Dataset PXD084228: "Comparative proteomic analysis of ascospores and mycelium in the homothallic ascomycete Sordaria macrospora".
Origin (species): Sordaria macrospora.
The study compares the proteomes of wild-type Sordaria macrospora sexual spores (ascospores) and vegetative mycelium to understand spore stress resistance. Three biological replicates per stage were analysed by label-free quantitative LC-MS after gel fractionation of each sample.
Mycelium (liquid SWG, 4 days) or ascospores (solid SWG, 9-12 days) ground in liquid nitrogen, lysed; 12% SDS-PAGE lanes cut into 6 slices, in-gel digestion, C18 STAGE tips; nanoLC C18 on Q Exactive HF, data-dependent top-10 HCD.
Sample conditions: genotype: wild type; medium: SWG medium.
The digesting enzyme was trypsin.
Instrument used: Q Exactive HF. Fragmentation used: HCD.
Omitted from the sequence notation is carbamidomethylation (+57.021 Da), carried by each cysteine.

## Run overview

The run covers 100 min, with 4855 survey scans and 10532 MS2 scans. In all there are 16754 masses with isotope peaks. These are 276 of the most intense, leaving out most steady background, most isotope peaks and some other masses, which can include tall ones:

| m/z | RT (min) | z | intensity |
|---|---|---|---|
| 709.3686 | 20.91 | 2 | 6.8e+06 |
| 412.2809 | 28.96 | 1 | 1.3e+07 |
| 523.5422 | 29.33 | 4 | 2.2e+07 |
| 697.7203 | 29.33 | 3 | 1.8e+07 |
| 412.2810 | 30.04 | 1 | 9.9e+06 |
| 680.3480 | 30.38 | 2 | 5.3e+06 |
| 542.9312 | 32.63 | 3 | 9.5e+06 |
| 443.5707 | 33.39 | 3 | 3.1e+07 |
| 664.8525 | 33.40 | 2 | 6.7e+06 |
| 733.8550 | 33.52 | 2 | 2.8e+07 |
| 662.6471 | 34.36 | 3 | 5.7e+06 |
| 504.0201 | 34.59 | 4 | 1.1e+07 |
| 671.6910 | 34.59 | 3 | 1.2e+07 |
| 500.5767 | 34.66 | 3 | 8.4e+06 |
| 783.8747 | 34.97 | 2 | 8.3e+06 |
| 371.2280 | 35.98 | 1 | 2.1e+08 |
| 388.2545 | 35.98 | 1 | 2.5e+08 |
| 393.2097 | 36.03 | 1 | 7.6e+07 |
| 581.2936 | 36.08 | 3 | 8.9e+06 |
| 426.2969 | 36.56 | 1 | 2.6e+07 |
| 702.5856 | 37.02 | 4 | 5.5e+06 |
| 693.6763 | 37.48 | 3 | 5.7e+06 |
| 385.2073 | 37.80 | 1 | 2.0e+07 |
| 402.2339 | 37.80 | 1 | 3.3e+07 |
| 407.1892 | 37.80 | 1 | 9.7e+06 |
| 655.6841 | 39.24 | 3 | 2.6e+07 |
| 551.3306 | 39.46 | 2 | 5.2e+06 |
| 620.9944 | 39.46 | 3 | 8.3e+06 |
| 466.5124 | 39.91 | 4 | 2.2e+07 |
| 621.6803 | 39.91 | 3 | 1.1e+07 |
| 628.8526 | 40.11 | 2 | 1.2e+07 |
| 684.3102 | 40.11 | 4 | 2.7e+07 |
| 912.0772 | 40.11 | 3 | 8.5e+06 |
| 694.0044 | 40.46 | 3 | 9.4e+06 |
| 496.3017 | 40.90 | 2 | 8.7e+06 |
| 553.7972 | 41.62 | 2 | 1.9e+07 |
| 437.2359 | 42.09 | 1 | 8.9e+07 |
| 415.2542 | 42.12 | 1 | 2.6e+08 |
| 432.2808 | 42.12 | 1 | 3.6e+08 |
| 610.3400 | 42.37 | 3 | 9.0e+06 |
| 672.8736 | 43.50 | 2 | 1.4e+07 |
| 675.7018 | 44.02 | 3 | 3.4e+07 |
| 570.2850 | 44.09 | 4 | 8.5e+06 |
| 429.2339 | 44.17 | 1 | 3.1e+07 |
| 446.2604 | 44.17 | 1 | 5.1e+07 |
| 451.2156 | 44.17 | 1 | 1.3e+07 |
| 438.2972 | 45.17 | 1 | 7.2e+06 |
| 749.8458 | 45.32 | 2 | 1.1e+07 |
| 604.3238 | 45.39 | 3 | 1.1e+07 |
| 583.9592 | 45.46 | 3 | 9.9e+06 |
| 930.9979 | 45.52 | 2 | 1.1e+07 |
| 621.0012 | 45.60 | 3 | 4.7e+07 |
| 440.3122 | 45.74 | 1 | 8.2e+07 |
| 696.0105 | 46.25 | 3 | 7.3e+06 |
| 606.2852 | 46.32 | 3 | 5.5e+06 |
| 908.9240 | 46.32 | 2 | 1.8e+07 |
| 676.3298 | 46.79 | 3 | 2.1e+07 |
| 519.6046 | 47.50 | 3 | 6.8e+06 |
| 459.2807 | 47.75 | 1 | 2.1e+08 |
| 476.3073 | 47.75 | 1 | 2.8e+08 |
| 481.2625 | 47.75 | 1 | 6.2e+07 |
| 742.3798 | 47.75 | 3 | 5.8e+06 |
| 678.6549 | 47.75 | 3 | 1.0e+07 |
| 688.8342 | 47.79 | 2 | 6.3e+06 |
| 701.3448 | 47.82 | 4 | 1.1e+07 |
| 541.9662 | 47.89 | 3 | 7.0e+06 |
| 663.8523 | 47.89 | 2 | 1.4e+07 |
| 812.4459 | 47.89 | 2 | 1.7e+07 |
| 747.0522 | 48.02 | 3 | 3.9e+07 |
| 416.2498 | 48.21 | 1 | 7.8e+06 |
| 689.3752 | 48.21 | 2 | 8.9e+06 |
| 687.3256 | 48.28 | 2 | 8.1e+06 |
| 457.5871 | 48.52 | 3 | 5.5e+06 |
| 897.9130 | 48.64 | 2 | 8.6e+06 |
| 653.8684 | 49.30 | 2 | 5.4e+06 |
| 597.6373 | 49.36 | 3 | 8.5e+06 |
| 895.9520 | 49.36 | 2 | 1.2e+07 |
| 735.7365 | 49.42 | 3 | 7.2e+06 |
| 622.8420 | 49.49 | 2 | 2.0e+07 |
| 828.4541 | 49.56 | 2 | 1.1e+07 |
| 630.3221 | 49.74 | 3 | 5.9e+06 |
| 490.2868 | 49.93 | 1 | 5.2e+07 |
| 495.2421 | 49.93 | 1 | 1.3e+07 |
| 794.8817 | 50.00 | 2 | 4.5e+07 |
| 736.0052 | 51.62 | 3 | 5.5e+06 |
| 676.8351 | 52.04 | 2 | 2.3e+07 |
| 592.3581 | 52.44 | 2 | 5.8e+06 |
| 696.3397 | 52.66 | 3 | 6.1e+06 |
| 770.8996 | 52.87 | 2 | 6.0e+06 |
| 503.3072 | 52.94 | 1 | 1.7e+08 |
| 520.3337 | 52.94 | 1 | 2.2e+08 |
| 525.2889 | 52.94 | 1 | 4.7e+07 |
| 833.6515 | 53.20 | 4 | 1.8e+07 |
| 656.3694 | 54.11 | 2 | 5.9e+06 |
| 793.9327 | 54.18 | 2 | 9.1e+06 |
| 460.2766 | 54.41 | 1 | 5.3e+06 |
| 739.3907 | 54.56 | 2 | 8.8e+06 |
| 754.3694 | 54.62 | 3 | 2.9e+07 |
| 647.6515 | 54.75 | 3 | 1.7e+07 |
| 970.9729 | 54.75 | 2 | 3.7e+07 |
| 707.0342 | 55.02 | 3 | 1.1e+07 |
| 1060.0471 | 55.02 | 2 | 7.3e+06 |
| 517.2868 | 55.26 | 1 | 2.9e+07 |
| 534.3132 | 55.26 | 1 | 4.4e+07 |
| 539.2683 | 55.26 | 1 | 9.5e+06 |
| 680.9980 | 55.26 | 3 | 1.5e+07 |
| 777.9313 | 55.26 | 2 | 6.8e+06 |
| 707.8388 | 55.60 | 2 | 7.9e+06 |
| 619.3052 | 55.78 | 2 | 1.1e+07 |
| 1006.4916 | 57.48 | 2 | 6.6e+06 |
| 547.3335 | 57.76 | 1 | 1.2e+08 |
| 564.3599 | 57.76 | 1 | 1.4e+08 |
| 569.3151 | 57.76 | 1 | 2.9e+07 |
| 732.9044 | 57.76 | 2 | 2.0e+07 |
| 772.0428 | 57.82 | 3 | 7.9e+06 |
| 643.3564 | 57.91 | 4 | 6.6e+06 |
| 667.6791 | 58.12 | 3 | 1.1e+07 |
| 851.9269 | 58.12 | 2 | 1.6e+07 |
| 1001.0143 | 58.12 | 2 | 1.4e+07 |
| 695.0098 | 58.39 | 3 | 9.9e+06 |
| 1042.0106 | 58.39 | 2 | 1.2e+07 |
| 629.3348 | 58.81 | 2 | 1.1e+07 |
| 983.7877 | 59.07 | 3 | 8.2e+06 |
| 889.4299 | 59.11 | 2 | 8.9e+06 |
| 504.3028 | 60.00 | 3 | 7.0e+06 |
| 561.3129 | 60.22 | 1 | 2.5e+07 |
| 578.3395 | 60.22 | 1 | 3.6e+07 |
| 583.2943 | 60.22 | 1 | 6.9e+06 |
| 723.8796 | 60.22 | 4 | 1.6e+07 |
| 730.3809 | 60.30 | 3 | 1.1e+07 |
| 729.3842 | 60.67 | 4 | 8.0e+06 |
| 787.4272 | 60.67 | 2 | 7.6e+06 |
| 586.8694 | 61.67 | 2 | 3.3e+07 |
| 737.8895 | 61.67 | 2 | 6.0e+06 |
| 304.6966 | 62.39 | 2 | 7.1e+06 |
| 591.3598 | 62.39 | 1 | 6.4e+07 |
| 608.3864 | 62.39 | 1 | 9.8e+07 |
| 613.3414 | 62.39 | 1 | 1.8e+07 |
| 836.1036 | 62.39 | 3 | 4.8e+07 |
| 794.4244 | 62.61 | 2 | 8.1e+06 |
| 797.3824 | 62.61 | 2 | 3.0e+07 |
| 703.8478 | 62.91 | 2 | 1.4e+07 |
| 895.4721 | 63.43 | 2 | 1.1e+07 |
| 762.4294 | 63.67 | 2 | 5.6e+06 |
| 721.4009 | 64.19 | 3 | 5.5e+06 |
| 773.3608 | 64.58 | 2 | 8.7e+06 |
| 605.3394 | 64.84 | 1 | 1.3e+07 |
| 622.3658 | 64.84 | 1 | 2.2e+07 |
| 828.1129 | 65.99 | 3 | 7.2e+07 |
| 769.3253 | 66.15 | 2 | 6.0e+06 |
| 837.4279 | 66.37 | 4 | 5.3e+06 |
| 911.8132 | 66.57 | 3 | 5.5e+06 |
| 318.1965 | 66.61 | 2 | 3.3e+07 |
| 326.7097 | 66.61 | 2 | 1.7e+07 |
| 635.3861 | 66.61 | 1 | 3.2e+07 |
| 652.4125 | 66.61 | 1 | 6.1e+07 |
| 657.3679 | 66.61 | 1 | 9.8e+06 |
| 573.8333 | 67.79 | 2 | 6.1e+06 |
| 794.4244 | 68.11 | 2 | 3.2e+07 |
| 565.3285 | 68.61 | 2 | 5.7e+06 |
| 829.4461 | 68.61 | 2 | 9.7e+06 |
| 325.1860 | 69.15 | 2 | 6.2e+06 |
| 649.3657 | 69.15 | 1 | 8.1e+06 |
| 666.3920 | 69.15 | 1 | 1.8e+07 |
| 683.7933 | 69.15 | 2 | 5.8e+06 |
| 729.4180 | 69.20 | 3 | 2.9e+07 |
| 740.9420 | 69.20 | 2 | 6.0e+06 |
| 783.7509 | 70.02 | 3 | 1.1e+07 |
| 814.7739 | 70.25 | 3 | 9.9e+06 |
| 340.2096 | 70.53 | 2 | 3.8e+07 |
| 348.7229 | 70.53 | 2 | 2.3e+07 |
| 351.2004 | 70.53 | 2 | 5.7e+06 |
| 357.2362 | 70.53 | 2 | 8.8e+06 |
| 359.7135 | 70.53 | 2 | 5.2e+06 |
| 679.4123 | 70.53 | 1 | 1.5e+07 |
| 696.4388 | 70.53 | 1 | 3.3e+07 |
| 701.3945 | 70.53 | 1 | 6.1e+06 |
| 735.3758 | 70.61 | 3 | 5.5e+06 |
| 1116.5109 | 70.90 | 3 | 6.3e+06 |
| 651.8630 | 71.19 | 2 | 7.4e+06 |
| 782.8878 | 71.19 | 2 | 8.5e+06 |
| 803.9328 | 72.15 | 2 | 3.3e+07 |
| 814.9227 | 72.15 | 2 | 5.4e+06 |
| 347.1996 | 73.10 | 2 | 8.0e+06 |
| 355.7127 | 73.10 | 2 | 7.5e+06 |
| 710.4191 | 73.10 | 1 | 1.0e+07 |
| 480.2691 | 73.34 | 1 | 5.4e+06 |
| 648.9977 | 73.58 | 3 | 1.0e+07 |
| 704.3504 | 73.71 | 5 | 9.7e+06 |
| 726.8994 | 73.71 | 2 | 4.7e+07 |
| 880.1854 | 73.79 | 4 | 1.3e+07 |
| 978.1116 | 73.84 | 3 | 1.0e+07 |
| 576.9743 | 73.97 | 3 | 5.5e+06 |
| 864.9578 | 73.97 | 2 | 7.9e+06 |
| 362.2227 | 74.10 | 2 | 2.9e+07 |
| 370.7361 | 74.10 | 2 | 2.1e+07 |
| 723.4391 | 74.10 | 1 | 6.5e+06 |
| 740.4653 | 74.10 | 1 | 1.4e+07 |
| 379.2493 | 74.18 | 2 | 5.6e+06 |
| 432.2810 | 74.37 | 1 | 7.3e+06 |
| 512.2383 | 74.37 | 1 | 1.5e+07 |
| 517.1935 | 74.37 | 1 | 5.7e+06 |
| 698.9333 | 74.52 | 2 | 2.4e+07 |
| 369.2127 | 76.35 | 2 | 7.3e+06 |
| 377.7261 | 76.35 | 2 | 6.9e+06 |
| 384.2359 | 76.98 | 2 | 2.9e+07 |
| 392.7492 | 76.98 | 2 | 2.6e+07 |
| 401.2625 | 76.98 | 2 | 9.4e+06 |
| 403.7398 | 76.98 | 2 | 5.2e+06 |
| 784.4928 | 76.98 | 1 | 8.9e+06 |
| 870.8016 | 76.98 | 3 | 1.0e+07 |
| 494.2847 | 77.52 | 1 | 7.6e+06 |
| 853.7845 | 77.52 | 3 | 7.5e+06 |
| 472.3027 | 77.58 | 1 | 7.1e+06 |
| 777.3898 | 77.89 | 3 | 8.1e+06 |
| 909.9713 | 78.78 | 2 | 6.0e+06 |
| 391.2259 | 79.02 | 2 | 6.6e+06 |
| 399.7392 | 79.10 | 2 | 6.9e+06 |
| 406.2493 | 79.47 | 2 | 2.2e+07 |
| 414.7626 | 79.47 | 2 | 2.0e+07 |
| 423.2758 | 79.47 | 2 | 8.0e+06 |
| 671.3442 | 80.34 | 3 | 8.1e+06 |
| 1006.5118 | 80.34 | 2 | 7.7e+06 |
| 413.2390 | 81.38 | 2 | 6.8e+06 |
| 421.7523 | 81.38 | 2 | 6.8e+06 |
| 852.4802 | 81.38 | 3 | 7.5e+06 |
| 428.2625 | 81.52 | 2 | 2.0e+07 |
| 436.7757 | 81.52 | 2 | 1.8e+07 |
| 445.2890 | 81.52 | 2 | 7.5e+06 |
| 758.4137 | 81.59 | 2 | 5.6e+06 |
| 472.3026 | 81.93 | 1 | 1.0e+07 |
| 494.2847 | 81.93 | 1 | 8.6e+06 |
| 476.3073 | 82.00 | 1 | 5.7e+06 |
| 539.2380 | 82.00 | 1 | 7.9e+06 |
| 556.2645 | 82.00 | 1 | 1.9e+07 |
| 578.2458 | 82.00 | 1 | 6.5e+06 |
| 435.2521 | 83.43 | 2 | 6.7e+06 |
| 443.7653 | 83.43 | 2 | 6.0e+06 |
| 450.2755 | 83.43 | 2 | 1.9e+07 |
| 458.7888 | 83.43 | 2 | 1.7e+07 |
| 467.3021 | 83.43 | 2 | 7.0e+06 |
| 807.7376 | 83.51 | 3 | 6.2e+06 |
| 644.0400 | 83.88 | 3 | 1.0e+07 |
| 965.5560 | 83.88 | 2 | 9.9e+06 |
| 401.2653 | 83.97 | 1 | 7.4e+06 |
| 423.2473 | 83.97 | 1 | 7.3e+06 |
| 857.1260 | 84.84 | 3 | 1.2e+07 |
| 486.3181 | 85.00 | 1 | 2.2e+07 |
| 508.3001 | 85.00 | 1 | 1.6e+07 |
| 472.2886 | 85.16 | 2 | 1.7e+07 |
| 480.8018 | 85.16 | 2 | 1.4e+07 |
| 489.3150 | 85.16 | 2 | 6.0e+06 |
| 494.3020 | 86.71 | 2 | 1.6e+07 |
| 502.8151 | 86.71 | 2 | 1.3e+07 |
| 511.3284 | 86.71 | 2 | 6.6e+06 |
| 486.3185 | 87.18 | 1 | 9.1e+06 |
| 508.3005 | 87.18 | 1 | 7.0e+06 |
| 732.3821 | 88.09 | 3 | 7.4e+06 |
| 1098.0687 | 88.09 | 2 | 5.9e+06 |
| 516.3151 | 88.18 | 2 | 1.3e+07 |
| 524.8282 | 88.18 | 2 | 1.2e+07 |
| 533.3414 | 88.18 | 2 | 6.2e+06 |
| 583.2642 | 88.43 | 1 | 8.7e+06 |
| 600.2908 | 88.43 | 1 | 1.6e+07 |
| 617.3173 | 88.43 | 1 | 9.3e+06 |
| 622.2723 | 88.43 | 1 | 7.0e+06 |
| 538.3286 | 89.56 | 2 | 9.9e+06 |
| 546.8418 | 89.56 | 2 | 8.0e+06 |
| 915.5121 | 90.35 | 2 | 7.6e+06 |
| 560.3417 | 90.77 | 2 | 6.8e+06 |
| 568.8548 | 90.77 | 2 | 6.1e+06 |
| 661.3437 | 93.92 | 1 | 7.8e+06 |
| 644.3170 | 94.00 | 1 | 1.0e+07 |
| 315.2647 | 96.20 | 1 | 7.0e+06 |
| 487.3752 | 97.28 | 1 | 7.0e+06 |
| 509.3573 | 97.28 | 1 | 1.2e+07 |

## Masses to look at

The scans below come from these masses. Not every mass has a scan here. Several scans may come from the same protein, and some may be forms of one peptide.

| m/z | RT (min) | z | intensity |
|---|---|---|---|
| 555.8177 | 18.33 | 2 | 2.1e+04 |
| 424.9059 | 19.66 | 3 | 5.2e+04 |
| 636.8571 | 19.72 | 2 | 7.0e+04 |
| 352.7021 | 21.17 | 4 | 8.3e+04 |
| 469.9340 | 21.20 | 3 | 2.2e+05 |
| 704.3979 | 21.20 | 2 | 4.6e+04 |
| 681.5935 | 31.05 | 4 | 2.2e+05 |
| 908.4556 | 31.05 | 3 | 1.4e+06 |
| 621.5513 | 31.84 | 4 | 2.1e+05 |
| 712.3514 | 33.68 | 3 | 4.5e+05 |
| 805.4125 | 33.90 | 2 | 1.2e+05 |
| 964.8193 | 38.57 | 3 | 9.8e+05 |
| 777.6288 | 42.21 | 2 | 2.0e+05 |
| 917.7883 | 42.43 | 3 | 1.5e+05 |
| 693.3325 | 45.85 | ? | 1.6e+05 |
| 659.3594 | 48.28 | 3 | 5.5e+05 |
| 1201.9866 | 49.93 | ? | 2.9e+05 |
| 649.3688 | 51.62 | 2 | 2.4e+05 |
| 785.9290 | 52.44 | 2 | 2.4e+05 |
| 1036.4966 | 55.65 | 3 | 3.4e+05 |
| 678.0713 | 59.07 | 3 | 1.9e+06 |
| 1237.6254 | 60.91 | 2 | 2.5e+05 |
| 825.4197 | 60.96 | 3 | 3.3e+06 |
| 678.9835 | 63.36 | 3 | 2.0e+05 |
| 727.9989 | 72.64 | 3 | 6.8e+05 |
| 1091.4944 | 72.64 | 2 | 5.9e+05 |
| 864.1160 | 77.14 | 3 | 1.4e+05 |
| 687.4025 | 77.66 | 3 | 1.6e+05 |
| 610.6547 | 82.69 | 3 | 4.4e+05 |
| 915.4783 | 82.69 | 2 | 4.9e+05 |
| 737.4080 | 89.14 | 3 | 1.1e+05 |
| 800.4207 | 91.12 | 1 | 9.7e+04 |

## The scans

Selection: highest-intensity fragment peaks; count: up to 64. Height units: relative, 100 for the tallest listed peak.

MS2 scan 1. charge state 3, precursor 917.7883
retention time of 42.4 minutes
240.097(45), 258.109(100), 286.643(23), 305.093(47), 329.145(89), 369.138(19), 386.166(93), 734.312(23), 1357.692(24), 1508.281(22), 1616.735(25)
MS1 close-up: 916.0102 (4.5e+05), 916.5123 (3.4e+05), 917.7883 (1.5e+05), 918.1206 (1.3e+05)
Ranked matches:
1) [Formyl]-TQAGYNAAVAANPHTVNGENIVVEQR (confidence 0.40)
From: Uncharacterized protein (SMACR_01977, A0A8S8ZPR4), if the peptide is right
Explained peaks:
b(2)	258.109
b(4)	386.166
b(3)	329.145
b(2)-H2O	240.097
y(12)	1357.692
b(7)	734.312
b(4)-NH3	369.138

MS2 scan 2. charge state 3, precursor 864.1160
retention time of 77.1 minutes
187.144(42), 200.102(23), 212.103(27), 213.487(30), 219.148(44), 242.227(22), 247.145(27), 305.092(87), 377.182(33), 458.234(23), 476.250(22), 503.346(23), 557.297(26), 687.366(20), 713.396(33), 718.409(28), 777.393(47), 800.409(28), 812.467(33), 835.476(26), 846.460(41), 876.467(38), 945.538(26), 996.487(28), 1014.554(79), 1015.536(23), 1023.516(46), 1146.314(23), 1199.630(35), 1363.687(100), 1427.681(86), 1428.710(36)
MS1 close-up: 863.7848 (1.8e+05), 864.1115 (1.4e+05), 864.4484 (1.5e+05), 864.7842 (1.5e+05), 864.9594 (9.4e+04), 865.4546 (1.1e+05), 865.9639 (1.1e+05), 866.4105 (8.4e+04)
Ranked matches:
1) FVQTFVLAQQPSGYFVLNDM[Oxidation]LR at M+1 (confidence 0.90)
From: Uncharacterized protein (SMACR_01977, A0A8S8ZPR4)
Explained peaks:
y(12)	1427.681
y(6)	777.393
y(8)	1023.516
a(2)	219.148
y(7)	876.467
y(7)-CH4SO	812.467
y(6)-CH4SO	713.396
internal-QTF	377.182
b(2)	247.145
b(7)	835.476
b(4)-H2O	458.234
b(4)	476.250

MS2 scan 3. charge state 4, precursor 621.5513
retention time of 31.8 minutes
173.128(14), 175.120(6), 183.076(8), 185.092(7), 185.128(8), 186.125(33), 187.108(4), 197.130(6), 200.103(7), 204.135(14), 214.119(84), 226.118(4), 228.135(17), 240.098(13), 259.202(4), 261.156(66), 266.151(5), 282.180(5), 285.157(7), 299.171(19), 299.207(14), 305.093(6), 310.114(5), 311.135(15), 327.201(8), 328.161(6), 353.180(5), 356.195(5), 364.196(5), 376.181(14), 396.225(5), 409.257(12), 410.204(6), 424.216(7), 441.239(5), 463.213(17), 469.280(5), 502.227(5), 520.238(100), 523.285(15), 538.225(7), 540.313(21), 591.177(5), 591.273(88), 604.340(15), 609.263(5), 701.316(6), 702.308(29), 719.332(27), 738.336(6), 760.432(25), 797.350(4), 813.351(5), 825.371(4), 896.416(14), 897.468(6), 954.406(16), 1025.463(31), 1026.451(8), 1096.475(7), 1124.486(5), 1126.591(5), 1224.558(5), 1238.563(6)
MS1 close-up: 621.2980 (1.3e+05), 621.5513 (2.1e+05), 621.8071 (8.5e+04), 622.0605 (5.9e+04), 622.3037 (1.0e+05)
Ranked matches:
1) AAALNVASESLGHDVEAQQAGSDGGK at M+1 (confidence 0.85)
From: Uncharacterized protein (SMACR_08461, A0A8S8ZEN4)
Explained peaks:
y(6)	520.238
y(7)	591.273
b(3)	214.119
y(3)	261.156
a(3)	186.125
y(8)-NH3	702.308
y(8)	719.332
b(6)	540.313
internal-ALN	299.171
y(5)	463.213
internal-LN	228.135
b(6)-NH3	523.285
y(4)	376.181
a(4)	299.207
y(2)	204.135
internal-AL	185.128
b(4)	327.201
internal-NVA	285.157
internal-AQ	200.103
b(5)-NH3	424.216
internal-AQQ	328.161
y(8)-H2O	701.316
y(6)-H2O	502.227
internal-GHD	310.114
b(5)	441.239
y(2)-NH3	187.108

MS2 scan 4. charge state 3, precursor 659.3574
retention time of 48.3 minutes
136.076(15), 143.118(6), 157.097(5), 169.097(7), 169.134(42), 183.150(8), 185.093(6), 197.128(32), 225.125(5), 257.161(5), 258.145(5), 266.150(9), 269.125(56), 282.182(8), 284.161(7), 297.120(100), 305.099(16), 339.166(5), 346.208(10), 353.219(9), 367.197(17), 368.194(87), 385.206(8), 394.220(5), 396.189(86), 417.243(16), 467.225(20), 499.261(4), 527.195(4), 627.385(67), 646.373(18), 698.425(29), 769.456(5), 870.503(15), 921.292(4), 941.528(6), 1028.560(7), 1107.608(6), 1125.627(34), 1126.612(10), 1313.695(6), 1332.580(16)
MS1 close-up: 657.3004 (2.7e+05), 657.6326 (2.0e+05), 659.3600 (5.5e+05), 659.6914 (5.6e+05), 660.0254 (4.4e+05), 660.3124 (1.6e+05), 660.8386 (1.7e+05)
Ranked matches:
1) [Gln->pyro-Glu]-QGGAVAPVSTPSATAAPIAAQK (confidence 0.99)
From: Uncharacterized protein (SMACR_08461, A0A8S8ZEN4)
Explained peaks:
b(4)	297.120
a(5)	368.194
b(5)	396.189
y(6)	627.385
a(4)	269.125
internal-PV-CO	169.134
y(12)	1125.627
internal-PV	197.128
y(7)	698.425
b(6)	467.225
y(4)	417.243
y(9)	870.503
y(3)	346.208
internal-AAPI	353.219
internal-PVS-H2O	266.150
internal-API	282.182
internal-PVST	385.206
internal-PVS	284.161
internal-AP	169.097
y(11)	1028.560
y(10)	941.528
y(12)-H2O	1107.608
y(14)	1313.695
internal-PS	185.093
y(8)	769.456
y(2)-NH3	258.145
y(2)-H2O	257.161
internal-PS-CO	157.097

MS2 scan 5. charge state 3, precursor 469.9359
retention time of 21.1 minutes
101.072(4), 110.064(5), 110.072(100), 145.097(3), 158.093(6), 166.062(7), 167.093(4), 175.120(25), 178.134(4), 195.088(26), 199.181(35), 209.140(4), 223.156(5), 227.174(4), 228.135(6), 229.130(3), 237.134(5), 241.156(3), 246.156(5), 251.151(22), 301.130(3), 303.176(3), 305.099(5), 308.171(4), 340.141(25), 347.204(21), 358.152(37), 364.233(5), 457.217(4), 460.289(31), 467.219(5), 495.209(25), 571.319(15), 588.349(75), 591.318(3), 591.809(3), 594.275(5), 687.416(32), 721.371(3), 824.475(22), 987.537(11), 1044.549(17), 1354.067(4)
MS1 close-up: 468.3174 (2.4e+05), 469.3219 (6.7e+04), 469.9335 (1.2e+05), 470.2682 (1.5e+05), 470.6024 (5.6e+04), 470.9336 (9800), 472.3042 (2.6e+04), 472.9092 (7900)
Ranked matches:
1) ILHGYHVQITAR (confidence 0.99)
From: Uncharacterized protein (SMACR_08461, A0A8S8ZEN4)
Explained peaks:
Imm-H	110.072
y(5)	588.349
internal-HGY	358.152
a(2)	199.181
y(6)	687.416
y(4)	460.289
internal-HG	195.088
y(1)	175.120
internal-HGYH	495.209
y(7)	824.475
internal-LH	251.151
y(3)	347.204
y(9)	1044.549
y(5)-NH3	571.319
y(8)	987.537
y(1)-NH3	158.093
internal-VQ	228.135
b(3)	364.233
y(2)	246.156
internal-LH-CO	223.156
internal-HV	237.134
internal-LHG	308.171
b(2)	227.174
internal-HV-CO	209.140
internal-HG-CO	167.093
Imm-Q	101.072
internal-GYHV	457.217
y(2)-NH3	229.130
y(10)++	591.318
b(6)	721.371
internal-YH	301.130

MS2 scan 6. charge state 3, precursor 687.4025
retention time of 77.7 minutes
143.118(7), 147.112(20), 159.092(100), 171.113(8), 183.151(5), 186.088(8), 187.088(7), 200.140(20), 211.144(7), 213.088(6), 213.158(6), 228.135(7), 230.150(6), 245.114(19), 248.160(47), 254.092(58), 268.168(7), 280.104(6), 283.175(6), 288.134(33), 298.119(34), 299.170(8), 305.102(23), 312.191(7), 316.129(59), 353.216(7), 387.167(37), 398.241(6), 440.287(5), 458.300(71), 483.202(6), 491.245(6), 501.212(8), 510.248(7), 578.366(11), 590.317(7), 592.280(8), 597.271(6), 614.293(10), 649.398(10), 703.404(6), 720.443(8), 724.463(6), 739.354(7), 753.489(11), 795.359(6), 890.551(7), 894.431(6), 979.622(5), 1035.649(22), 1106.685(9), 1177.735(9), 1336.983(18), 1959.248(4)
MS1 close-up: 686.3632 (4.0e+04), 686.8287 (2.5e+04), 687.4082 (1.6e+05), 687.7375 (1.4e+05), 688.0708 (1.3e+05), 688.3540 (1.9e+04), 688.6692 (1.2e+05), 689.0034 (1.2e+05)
Ranked matches:
1) [Formyl]-TWANLVAVAAGPKPVVPLTK (confidence 0.90)
From: Uncharacterized protein (SMACR_01977, A0A8S8ZPR4)
Explained peaks:
Imm-W	159.092
y(4)	458.300
b(2)	316.129
y(2)	248.160
b(3)	387.167
b(2)-H2O	298.119
a(2)	288.134
y(10)	1035.649
internal-NL-CO	200.140
y(1)	147.112
y(7)	753.489
b(5)	614.293
y(12)	1177.735
y(11)	1106.685
internal-ANL	299.170
internal-AN	186.088
b(4)	501.212
internal-VA	171.113
internal-NL	228.135
internal-PLT	312.191
internal-PL	211.144
internal-VA-CO	143.118
internal-ANLV	398.241
b(4)-H2O	483.202
internal-LV	213.158
y(2)-H2O	230.150
internal-GPK	283.175
b(5)-NH3	597.271
y(4)-H2O	440.287

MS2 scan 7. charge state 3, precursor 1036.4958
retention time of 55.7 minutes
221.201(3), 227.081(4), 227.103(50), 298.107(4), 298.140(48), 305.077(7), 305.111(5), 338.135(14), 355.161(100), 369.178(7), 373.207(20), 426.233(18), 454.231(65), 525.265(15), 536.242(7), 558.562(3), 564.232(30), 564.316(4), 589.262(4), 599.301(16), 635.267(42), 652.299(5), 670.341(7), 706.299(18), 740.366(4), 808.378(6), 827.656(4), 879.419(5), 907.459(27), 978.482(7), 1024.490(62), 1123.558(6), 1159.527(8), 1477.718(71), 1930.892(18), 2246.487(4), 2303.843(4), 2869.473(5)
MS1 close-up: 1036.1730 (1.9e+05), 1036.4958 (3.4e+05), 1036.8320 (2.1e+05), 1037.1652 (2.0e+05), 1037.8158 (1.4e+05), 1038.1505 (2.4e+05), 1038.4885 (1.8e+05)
Ranked matches:
1) QPEPEAAPEQ[Deamidated]VPEQVPEQVPEQAPEPEK (confidence 0.35)
2) QPEPEAAPEQVPEQVPEQVPEQAPEPEK at M+1 (confidence 0.20)
3) Q[Deamidated]PEPEAAPEQVPEQVPEQVPEQAPEPEK (confidence 0.20)
4) QPEPEAAPEQVPEQ[Deamidated]VPEQVPEQAPEPEK (confidence 0.15)
From: Uncharacterized protein (SMACR_01977, A0A8S8ZPR4)
Explained peaks (top candidate):
b(3)	355.161
y(13)	1477.718
internal-VPEQ	454.231
y(9)	1024.490
internal-PE	227.103
internal-PEA	298.140
b(6)-NH3	635.267
b(5)-NH3	564.232
y(3)	373.207
b(7)-NH3	706.299
y(5)	599.301
b(3)-NH3	338.135
b(11)-H2O	1159.527
y(6)	670.341
internal-PEAA	369.178
y(10)	1123.558
b(6)	652.299

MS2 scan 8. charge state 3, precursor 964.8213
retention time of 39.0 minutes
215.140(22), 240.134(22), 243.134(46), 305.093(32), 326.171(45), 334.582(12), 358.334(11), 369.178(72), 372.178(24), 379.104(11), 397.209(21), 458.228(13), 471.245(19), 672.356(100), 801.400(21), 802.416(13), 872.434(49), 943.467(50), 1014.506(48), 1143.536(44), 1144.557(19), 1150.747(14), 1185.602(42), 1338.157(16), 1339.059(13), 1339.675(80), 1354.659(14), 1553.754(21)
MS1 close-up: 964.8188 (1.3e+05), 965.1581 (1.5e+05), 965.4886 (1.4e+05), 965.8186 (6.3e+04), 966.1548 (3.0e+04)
Ranked matches:
1) LEEVVKEEQTPAAEPVEAAAEPVEEAK (confidence 0.90)
From: Uncharacterized protein (SMACR_01977, A0A8S8ZPR4)
Explained peaks:
y(6)	672.356
y(13)	1339.675
internal-PAAE	369.178
y(9)	943.467
y(8)	872.434
y(10)	1014.506
b(2)	243.134
internal-EPV	326.171
y(11)	1143.536
b(10)	1185.602
b(3)	372.178
internal-PAA	240.134
a(2)	215.140
internal-AEPV	397.209
y(7)	801.400
b(14)	1553.754
b(4)	471.245
b(25)++	1338.157
y(4)-H2O	458.228

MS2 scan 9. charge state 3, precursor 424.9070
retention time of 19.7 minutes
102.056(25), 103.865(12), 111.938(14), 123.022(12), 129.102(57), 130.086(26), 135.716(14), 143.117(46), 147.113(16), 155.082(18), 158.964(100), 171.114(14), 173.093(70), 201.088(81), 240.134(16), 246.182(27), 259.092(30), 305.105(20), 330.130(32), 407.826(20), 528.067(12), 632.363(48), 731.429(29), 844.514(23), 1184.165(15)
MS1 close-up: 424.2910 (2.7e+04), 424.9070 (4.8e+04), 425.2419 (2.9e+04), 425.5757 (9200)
Ranked matches:
1) VAEEIVKEEVK (confidence 0.99)
From: Uncharacterized protein (SMACR_01977, A0A8S8ZPR4)
Explained peaks:
y(1)-H2O	129.102
y(5)	632.363
a(2)	143.117
internal-AEE	330.130
y(6)	731.429
y(2)	246.182
y(1)-NH3	130.086
Imm-E	102.056
y(7)	844.514
y(1)	147.113
b(2)	171.114

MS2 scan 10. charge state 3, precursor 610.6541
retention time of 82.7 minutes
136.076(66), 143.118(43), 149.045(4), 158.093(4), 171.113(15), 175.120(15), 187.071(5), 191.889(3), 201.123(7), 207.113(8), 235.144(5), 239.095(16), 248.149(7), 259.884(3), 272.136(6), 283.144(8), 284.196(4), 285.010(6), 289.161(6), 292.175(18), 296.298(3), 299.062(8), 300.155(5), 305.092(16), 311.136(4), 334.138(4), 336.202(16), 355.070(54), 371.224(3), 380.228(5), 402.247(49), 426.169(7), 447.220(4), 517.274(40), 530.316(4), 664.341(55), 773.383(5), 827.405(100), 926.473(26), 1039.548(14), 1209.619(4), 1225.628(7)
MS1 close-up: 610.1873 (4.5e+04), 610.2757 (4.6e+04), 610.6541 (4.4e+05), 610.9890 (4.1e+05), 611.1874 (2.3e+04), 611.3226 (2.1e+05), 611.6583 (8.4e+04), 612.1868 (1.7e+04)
Ranked matches:
1) GLLSSFGELVYFDINR (confidence 0.99)
From: Uncharacterized protein (SMACR_01977, A0A8S8ZPR4)
Explained peaks:
y(6)	827.405
Imm-Y	136.076
y(5)	664.341
y(3)	402.247
a(2)	143.118
y(4)	517.274
y(7)	926.473
y(1)	175.120
b(2)	171.113
y(8)	1039.548
internal-YF-CO	283.144
y(10)	1225.628
internal-YFD	426.169
internal-LS	201.123
y(2)-NH3	272.136
y(2)	289.161
internal-GEL	300.155
b(8)-H2O	773.383
internal-GE	187.071
b(3)	284.196
internal-FGE	334.138
y(1)-NH3	158.093
internal-YF	311.136
internal-FGEL	447.220
b(4)	371.224

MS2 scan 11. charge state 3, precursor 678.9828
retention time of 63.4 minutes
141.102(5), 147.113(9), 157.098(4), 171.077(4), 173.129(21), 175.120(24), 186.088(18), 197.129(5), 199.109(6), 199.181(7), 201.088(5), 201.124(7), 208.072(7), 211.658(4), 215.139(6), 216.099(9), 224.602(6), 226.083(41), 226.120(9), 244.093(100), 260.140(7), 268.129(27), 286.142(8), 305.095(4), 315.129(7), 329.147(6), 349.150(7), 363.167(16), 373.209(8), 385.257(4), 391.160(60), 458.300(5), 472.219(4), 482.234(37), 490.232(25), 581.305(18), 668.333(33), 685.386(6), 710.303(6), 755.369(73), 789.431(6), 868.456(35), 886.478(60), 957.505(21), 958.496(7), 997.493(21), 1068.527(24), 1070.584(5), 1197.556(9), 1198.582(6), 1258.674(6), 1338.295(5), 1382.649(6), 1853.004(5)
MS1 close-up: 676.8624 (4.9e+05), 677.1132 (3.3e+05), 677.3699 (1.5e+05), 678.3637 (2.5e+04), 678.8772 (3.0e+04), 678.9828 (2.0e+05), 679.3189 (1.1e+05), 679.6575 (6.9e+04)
Ranked matches:
1) [Formyl]-SQFVYGQEAEISSVSYGR (confidence 0.85)
From: Uncharacterized protein (SMACR_01977, A0A8S8ZPR4)
Explained peaks:
b(2)	244.093
y(7)	755.369
b(3)	391.160
b(2)-H2O	226.083
y(4)	482.234
y(8)	868.456
y(6)	668.333
b(4)	490.232
y(10)	1068.527
y(1)	175.120
y(9)	997.493
internal-IS-CO	173.129
y(5)	581.305
internal-GQ	186.088
a(3)	363.167
y(11)	1197.556
a(2)	216.099
internal-YGQ	349.150
internal-IS	201.124
internal-GQE	315.129
internal-QEA	329.147
b(6)	710.303
y(13)	1382.649
internal-EA	201.088
b(4)-H2O	472.219

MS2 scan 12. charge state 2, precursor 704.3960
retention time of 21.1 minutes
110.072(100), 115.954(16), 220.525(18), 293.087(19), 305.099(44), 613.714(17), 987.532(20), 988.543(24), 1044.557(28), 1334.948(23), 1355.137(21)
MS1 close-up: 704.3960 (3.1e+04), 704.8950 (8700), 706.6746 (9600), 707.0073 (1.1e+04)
Ranked matches:
1) ILHGYHVQITAR (confidence 0.60)
From: Uncharacterized protein (SMACR_08461, A0A8S8ZEN4), if the peptide is right
Explained peaks:
Imm-H	110.072
y(9)	1044.557
y(8) M+1	988.543
y(8)	987.532

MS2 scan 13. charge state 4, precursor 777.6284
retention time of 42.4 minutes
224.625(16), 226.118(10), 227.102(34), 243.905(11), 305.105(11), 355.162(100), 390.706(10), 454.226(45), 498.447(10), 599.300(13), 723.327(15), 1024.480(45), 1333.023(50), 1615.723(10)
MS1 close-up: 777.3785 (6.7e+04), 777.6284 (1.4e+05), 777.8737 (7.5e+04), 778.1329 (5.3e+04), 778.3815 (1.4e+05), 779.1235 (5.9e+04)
Ranked matches:
1) QPEPEAAPEQVPEQVPEQVPEQAPEPEK at M+1 (confidence 0.55)
From: Uncharacterized protein (SMACR_01977, A0A8S8ZPR4), if the peptide is right
Explained peaks:
b(3)	355.162
internal-PEQV	454.226
y(9)	1024.480
internal-PE	227.102
b(7)	723.327
y(5)	599.300
b(2)	226.118

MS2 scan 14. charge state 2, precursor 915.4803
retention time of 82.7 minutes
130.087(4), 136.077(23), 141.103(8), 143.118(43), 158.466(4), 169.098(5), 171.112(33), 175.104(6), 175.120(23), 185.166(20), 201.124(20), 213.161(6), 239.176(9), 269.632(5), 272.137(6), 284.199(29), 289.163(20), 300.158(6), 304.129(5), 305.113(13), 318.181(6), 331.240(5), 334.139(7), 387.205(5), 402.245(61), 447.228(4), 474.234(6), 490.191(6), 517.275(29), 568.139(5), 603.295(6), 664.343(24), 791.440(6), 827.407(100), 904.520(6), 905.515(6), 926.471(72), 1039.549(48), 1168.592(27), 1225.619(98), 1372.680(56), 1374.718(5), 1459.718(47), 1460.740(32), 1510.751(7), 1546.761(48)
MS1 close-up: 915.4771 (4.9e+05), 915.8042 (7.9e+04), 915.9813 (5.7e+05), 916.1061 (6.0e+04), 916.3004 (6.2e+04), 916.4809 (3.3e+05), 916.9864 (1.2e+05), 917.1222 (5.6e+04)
Same neutral mass as scan 10, in a different charge state and at about the same time. Recurring here: that scan's y(2), y(3), y(4), y(5), y(6), y(7), y(8) and y(10).
Ranked matches:
1) GLLSSFGELVYFDINR (confidence 0.99)
From: Uncharacterized protein (SMACR_01977, A0A8S8ZPR4)
Explained peaks:
y(6)	827.407
y(10)	1225.619
y(7)	926.471
y(3)	402.245
y(11)	1372.680
y(8)	1039.549
y(13)	1546.761
y(12)	1459.718
a(2)	143.118
b(2)	171.112
b(3)	284.199
y(4)	517.275
y(9)	1168.592
y(5)	664.343
Imm-Y	136.077
y(1)	175.120
internal-LS	201.124
y(2)	289.163
internal-LV-CO	185.166
internal-FGE	334.139
internal-GEL	300.158
y(2)-NH3	272.137
internal-LV	213.161

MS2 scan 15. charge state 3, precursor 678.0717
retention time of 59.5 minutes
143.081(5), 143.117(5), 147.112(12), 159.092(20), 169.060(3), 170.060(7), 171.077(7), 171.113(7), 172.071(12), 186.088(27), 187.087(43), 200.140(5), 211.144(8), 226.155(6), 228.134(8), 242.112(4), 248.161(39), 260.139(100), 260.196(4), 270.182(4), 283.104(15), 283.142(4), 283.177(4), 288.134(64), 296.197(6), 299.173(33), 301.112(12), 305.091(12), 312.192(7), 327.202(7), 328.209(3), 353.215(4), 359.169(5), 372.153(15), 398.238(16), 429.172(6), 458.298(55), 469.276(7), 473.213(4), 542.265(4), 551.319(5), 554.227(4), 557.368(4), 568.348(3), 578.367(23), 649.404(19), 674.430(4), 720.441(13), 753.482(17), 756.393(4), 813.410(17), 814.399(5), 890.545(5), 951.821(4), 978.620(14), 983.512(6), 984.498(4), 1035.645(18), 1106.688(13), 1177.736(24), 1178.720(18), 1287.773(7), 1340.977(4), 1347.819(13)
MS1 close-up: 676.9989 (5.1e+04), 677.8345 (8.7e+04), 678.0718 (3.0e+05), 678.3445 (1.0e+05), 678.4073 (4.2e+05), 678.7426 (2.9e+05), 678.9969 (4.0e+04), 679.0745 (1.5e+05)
Compared with scan 6, this peptide measures about 27.99 Da lighter. Recurring here: that scan's y(1), y(2), y(4), y(7), y(10), y(11) and y(12). Shifted by that mass: scan 6's b(2) to 288.134, b(3) to 359.169, b(4) to 473.213.
Ranked matches:
1) TWANLVAVAAGPKPVVPLTK (confidence 0.99)
From: Uncharacterized protein (SMACR_01977, A0A8S8ZPR4)
Explained peaks:
a(2)	260.139
b(2)	288.134
y(4)	458.298
y(2)	248.161
internal-ANL	299.173
internal-AN	186.088
y(12)	1177.736
Imm-W	159.092
y(10)	1035.645
y(7)	753.482
internal-ANLV	398.238
y(9)	978.620
y(14)	1347.819
y(11)	1106.688
y(1)	147.112
internal-PL	211.144
internal-NL	228.134
internal-PLT	312.192
internal-NLV	327.202
internal-VA	171.113
internal-PK	226.155
internal-PVV	296.197
internal-NL-CO	200.140
internal-AA	143.081
b(3)	359.169
internal-VA-CO	143.117
y(5)	557.368
y(5)-H2O++	270.182
internal-GPK	283.177
b(7)	756.393
b(4)	473.213
y(14)++	674.430

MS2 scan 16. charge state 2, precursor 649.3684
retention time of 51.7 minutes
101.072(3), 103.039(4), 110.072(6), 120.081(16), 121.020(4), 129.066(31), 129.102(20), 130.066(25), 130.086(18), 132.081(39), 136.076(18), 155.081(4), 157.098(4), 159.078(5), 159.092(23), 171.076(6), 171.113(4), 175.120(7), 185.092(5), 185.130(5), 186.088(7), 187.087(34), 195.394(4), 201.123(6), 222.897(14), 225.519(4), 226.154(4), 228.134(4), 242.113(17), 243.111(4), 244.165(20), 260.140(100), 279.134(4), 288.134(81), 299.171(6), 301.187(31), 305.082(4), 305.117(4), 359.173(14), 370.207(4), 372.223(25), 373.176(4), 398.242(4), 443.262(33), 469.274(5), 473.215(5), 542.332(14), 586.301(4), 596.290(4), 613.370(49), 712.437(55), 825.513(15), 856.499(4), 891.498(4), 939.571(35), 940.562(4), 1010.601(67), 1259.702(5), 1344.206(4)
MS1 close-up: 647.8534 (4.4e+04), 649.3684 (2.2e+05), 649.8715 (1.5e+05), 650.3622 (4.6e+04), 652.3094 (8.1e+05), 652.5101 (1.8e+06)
Compared with scan 15, this peptide measures about 734.47 Da lighter. Recurring here: that scan's b(2), b(3) and b(4). Shifted by that mass: scan 15's y(11) to 372.223 (y(4) here), y(12) to 443.262 (y(5) here).
Ranked matches:
1) TWANLVAVAAGPK (confidence 0.99)
From: Uncharacterized protein (SMACR_01977, A0A8S8ZPR4)
Explained peaks:
a(2)	260.140
b(2)	288.134
y(11)	1010.601
y(8)	712.437
y(7)	613.370
y(10)	939.571
y(5)	443.262
y(3)	301.187
internal-AG	129.066
y(4)	372.223
Imm-W	159.092
y(1)-H2O	129.102
y(2)	244.165
y(1)-NH3	130.086
y(9)	825.513
y(6)	542.332
b(3)	359.173
internal-AN	186.088
internal-ANL	299.171
b(4)	473.215
internal-VA	171.113
b(5)	586.301
internal-ANLV	398.242
internal-GP	155.081
internal-NL	228.134
y(2)-H2O	226.154
internal-AG-CO	101.072

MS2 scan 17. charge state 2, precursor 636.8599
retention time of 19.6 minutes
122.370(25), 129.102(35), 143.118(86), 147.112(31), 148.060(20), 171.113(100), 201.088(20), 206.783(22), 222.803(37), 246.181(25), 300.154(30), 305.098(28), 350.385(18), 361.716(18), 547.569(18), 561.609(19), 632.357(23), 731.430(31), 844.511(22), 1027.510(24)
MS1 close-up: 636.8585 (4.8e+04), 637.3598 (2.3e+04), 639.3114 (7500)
The same neutral mass as scan 9, at another charge and at about the same time. Recurring here: that scan's b(2), y(1), y(2), y(5), y(6) and y(7).
Ranked matches:
1) VAEEIVKEEVK (confidence 0.99)
From: Uncharacterized protein (SMACR_01977, A0A8S8ZPR4)
Explained peaks:
b(2)	171.113
a(2)	143.118
y(1)-H2O	129.102
y(6)	731.430
y(1)	147.112
b(3)	300.154
y(2)	246.181
y(5)	632.357
y(7)	844.511
internal-AE	201.088

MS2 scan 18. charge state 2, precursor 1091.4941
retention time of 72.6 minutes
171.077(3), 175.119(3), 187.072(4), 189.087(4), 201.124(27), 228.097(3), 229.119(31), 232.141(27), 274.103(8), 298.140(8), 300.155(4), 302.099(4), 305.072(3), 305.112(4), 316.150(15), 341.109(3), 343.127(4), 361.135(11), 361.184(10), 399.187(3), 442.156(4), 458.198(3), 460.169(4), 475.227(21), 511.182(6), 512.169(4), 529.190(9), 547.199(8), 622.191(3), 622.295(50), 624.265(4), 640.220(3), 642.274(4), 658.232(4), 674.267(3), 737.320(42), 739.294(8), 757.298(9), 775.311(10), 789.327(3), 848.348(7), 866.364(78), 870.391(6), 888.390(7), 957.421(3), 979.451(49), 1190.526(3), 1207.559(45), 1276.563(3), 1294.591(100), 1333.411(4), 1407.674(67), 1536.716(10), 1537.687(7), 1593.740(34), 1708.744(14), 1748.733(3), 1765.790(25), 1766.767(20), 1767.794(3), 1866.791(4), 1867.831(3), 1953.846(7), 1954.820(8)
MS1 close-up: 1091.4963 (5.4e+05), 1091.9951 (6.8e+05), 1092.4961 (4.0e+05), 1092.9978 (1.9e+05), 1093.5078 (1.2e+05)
Ranked matches:
1) VESTGDGELSDLIEDFNEGR (confidence 0.99)
From: Uncharacterized protein (SMACR_08461, A0A8S8ZEN4)
Explained peaks:
y(11)	1294.591
y(7)	866.364
y(12)	1407.674
y(5)	622.295
y(8)	979.451
y(10)	1207.559
y(6)	737.320
y(14)	1593.740
b(2)	229.119
y(2)	232.141
a(2)	201.124
y(16)	1765.790
y(4)	475.227
b(3)	316.150
internal-STGD	361.135
y(3)	361.184
y(13)	1536.716
b(8)	775.311
b(8)-H2O	757.298
internal-TGD	274.103
b(3)-H2O	298.140
b(9)	888.390
y(7)-H2O	848.348
b(9)-H2O	870.391
internal-ST	189.087
internal-DGE	302.099
internal-GEL	300.155
internal-GE	187.072
internal-ST-H2O	171.077
b(10)-H2O	957.421
b(4)-H2O	399.187
y(10)-NH3	1190.526
y(4)-NH3	458.198
y(1)	175.119

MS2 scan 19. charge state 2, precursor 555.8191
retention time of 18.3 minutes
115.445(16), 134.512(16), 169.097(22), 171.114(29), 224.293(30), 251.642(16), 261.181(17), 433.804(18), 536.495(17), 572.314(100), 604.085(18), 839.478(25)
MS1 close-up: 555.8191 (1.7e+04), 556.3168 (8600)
Ranked matches:
1) AVTPAVPAQTR (confidence 0.90)
From: Uncharacterized protein (SMACR_01977, A0A8S8ZPR4)
Explained peaks:
y(5)	572.314
b(2)	171.114
y(8)	839.478
internal-PA	169.097

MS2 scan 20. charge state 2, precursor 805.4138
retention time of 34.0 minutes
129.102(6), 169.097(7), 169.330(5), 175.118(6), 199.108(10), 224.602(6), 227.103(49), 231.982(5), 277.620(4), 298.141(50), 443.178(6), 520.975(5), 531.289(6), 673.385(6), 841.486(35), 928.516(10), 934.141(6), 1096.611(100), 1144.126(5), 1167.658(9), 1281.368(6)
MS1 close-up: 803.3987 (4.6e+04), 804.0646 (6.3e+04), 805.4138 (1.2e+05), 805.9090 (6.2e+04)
Ranked matches:
1) SEPEAPASPAGGISALR (confidence 0.90)
From: Uncharacterized protein (SMACR_08461, A0A8S8ZEN4)
Explained peaks:
y(12)	1096.611
internal-PEA	298.141
internal-EP	227.103
y(9)	841.486
y(10)	928.516
internal-EP-CO	199.108
y(13)	1167.658
internal-AP	169.097
b(4)	443.178
y(1)	175.118

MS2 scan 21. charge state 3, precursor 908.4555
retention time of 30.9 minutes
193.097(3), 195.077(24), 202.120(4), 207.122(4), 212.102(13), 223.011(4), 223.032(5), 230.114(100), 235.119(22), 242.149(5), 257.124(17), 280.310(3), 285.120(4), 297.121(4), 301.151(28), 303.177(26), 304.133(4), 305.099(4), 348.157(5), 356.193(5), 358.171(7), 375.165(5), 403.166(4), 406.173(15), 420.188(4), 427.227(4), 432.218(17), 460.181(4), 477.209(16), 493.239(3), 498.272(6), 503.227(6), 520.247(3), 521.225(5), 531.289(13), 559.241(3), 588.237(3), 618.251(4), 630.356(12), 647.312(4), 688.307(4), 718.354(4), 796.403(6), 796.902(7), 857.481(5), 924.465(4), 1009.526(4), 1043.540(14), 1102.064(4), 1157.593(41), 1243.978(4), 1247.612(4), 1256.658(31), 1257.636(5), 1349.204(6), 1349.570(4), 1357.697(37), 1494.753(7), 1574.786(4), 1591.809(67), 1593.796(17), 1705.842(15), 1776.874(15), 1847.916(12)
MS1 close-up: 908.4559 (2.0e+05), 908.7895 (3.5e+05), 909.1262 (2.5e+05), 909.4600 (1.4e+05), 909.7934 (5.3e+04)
Ranked matches:
1) TQAGYNAAVAANPHTVNGENIVVEQR (confidence 0.99)
From: Uncharacterized protein (SMACR_01977, A0A8S8ZPR4)
Explained peaks:
b(2)	230.114
y(14)	1591.809
y(10)	1157.593
y(12)	1357.697
y(11)	1256.658
b(3)	301.151
y(2)	303.177
internal-PH	235.119
y(3)	432.218
internal-QAG	257.124
y(16)	1776.874
y(15)	1705.842
internal-AGYN	406.173
y(9)	1043.540
y(4)	531.289
b(2)-H2O	212.102
y(17)	1847.916
y(5)	630.356
b(4)	358.171
y(14)++ M+1	796.902
y(13)	1494.753
b(5)-H2O	503.227
y(14)++	796.403
y(7)	857.481
internal-NAAV	356.193
internal-AAV	242.149
internal-QAGY	420.188
internal-PH-CO	207.122
y(14)-NH3	1574.786
b(7)-H2O	688.307
y(17)++	924.465
y(24)++	1247.612
a(2)	202.120
y(19)++	1009.526
y(21)++	1102.064
b(6)-NH3	618.251

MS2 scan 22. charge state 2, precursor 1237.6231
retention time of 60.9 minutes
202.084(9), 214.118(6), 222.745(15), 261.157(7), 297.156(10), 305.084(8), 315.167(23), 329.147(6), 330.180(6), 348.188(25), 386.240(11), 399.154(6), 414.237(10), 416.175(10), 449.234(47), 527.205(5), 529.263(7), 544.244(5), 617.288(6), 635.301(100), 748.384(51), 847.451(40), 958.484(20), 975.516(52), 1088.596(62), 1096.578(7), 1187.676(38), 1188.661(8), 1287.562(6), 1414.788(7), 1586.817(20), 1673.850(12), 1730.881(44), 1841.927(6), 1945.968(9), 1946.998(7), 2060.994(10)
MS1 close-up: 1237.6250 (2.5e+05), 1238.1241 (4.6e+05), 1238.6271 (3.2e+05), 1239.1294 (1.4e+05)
Ranked matches:
1) ISNVDSQGSGDNIVIQVIGETSNK (confidence 0.99)
From: Uncharacterized protein (SMACR_01977, A0A8S8ZPR4)
Explained peaks:
y(6)	635.301
y(10)	1088.596
y(9)	975.516
y(7)	748.384
y(4)	449.234
y(17)	1730.881
y(8)	847.451
y(11)	1187.676
y(3)	348.188
b(3)	315.167
y(15)	1586.817
y(9)-NH3	958.484
y(16)	1673.850
a(4)	386.240
internal-SNVD	416.175
b(4)	414.237
y(20)	2060.994
b(3)-H2O	297.156
y(19)	1945.968
internal-SN	202.084
y(2)	261.157
b(5)	529.263
y(13)	1414.788
y(3)-H2O	330.180
y(18)-NH3	1841.927
b(13)	1287.562
internal-NV	214.118
internal-NVD	329.147
y(6)-H2O	617.288

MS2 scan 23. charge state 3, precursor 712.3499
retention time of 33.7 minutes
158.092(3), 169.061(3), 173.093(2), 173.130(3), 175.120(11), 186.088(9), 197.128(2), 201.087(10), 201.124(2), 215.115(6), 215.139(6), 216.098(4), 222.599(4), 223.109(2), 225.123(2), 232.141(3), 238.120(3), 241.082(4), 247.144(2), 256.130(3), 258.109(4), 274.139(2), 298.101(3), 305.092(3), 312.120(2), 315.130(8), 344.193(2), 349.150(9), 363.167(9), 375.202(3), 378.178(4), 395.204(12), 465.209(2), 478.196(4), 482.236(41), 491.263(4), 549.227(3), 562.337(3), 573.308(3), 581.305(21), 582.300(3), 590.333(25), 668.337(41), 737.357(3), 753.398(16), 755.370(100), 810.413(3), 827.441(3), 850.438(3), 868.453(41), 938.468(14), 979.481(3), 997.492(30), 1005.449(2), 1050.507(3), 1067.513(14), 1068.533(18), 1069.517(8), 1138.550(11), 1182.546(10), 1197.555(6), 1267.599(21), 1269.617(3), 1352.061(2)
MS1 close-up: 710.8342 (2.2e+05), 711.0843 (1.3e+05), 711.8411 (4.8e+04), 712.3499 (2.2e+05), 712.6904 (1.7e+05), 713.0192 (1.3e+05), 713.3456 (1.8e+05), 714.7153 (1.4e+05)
Against scan 11, the neutral mass is about 100.10 Da heavier. The peaks in common include that scan's y(4), y(5), y(6), y(7), y(8), y(9), y(10) and y(11). Moved by the same mass: scan 11's b(2) to 344.193 (b(3) here), b(3) to 491.263 (b(4) here), b(4) to 590.333 (b(5) here), b(6) to 810.413 (b(7) here).
Ranked matches:
1) KSQFVYGQEAEISSVSYGR (confidence 0.99)
From: Uncharacterized protein (SMACR_01977, A0A8S8ZPR4)
Explained peaks:
y(7)	755.370
y(6)	668.337
y(8)	868.453
y(4)	482.236
y(9)	997.492
b(5)	590.333
b(11)	1267.599
y(5)	581.305
y(10)	1068.533
b(6)	753.398
b(8)	938.468
b(9)	1067.513
y(3)	395.204
b(10)	1138.550
y(1)	175.120
internal-EA	201.087
internal-YGQ	349.150
internal-GQ	186.088
internal-SQF	363.167
internal-GQE	315.130
y(11)	1197.555
y(2)-NH3	215.115
internal-SQ	216.098
b(4)	491.263
y(3)-NH3	378.178
internal-QE	258.109
internal-YGQE	478.196
y(7)-H2O	737.357
b(7)	810.413
y(8)-H2O	850.438
y(2)	232.141
b(9)-NH3	1050.507
a(5)	562.337
internal-IS-CO	173.130
y(1)-NH3	158.092
y(9)-H2O	979.481
internal-SSV-H2O	256.130
internal-QFV	375.202
b(5)-NH3	573.308
y(4)-NH3	465.209
internal-EA-CO	173.093
internal-IS	201.124
b(3)	344.193
internal-SSV	274.139
internal-FV	247.144

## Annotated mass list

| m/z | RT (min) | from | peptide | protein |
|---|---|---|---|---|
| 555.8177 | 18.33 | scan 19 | AVTPAVPAQTR | Uncharacterized protein (A0A8S8ZPR4) |
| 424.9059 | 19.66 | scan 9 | VAEEIVKEEVK | Uncharacterized protein (A0A8S8ZPR4) |
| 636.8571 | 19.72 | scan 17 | VAEEIVKEEVK | Uncharacterized protein (A0A8S8ZPR4) |
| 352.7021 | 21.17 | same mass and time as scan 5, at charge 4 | ILHGYHVQITAR | Uncharacterized protein (A0A8S8ZEN4) |
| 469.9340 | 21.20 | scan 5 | ILHGYHVQITAR | Uncharacterized protein (A0A8S8ZEN4) |
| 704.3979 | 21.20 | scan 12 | ILHGYHVQITAR (uncertain) | Uncharacterized protein (A0A8S8ZEN4), if the peptide is right |
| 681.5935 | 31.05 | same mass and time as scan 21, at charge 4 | TQAGYNAAVAANPHTVNGENIVVEQR | Uncharacterized protein (A0A8S8ZPR4) |
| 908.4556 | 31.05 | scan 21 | TQAGYNAAVAANPHTVNGENIVVEQR | Uncharacterized protein (A0A8S8ZPR4) |
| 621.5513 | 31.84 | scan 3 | AAALNVASESLGHDVEAQQAGSDGGK at M+1 | Uncharacterized protein (A0A8S8ZEN4) |
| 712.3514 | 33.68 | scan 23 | KSQFVYGQEAEISSVSYGR | Uncharacterized protein (A0A8S8ZPR4) |
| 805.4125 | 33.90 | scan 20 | SEPEAPASPAGGISALR | Uncharacterized protein (A0A8S8ZEN4) |
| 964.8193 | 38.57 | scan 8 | LEEVVKEEQTPAAEPVEAAAEPVEEAK | Uncharacterized protein (A0A8S8ZPR4) |
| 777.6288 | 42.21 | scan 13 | QPEPEAAPEQVPEQVPEQVPEQAPEPEK at M+1 (uncertain) | Uncharacterized protein (A0A8S8ZPR4), if the peptide is right |
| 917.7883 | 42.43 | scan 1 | [Formyl]-TQAGYNAAVAANPHTVNGENIVVEQR (only a guess) | Uncharacterized protein (A0A8S8ZPR4), if the peptide is right |
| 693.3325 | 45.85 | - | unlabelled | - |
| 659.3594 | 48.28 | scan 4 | [Gln->pyro-Glu]-QGGAVAPVSTPSATAAPIAAQK | Uncharacterized protein (A0A8S8ZEN4) |
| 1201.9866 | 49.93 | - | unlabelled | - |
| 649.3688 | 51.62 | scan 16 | TWANLVAVAAGPK | Uncharacterized protein (A0A8S8ZPR4) |
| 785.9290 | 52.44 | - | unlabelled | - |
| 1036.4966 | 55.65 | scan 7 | QPEPEAAPEQ[Deamidated]VPEQVPEQVPEQAPEPEK (uncertain) | Uncharacterized protein (A0A8S8ZPR4) |
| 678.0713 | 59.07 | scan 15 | TWANLVAVAAGPKPVVPLTK | Uncharacterized protein (A0A8S8ZPR4) |
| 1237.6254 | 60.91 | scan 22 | ISNVDSQGSGDNIVIQVIGETSNK | Uncharacterized protein (A0A8S8ZPR4) |
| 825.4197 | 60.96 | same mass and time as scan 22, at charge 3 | ISNVDSQGSGDNIVIQVIGETSNK | Uncharacterized protein (A0A8S8ZPR4) |
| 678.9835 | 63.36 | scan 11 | [Formyl]-SQFVYGQEAEISSVSYGR | Uncharacterized protein (A0A8S8ZPR4) |
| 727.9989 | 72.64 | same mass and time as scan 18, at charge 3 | VESTGDGELSDLIEDFNEGR | Uncharacterized protein (A0A8S8ZEN4) |
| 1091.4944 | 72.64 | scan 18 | VESTGDGELSDLIEDFNEGR | Uncharacterized protein (A0A8S8ZEN4) |
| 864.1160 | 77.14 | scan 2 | FVQTFVLAQQPSGYFVLNDM[Oxidation]LR at M+1 | Uncharacterized protein (A0A8S8ZPR4) |
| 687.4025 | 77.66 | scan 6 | [Formyl]-TWANLVAVAAGPKPVVPLTK | Uncharacterized protein (A0A8S8ZPR4) |
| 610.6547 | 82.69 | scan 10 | GLLSSFGELVYFDINR | Uncharacterized protein (A0A8S8ZPR4) |
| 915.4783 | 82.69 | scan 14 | GLLSSFGELVYFDINR | Uncharacterized protein (A0A8S8ZPR4) |
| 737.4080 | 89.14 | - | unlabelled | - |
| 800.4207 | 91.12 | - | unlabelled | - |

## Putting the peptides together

- Scans 2, 6, 7, 8, 9, 10, 11, 14, 15, 16, 17, 19, 21, 22 and 23: 12 peptides of Uncharacterized protein (SMACR_01977, A0A8S8ZPR4). These scans cover residues 69-87, 106-129, 136-157, 219-284, 323-353, 419-434 and 445-470 of its 537 residues. Scans 1 and 13 may belong here too.
- Scans 3, 4, 5, 18 and 20: 5 peptides of Uncharacterized protein (SMACR_08461, A0A8S8ZEN4). These scans cover residues 61-80, 126-137, 409-430, 470-486 and 620-645 of its 797 residues. Scan 12 may belong here too.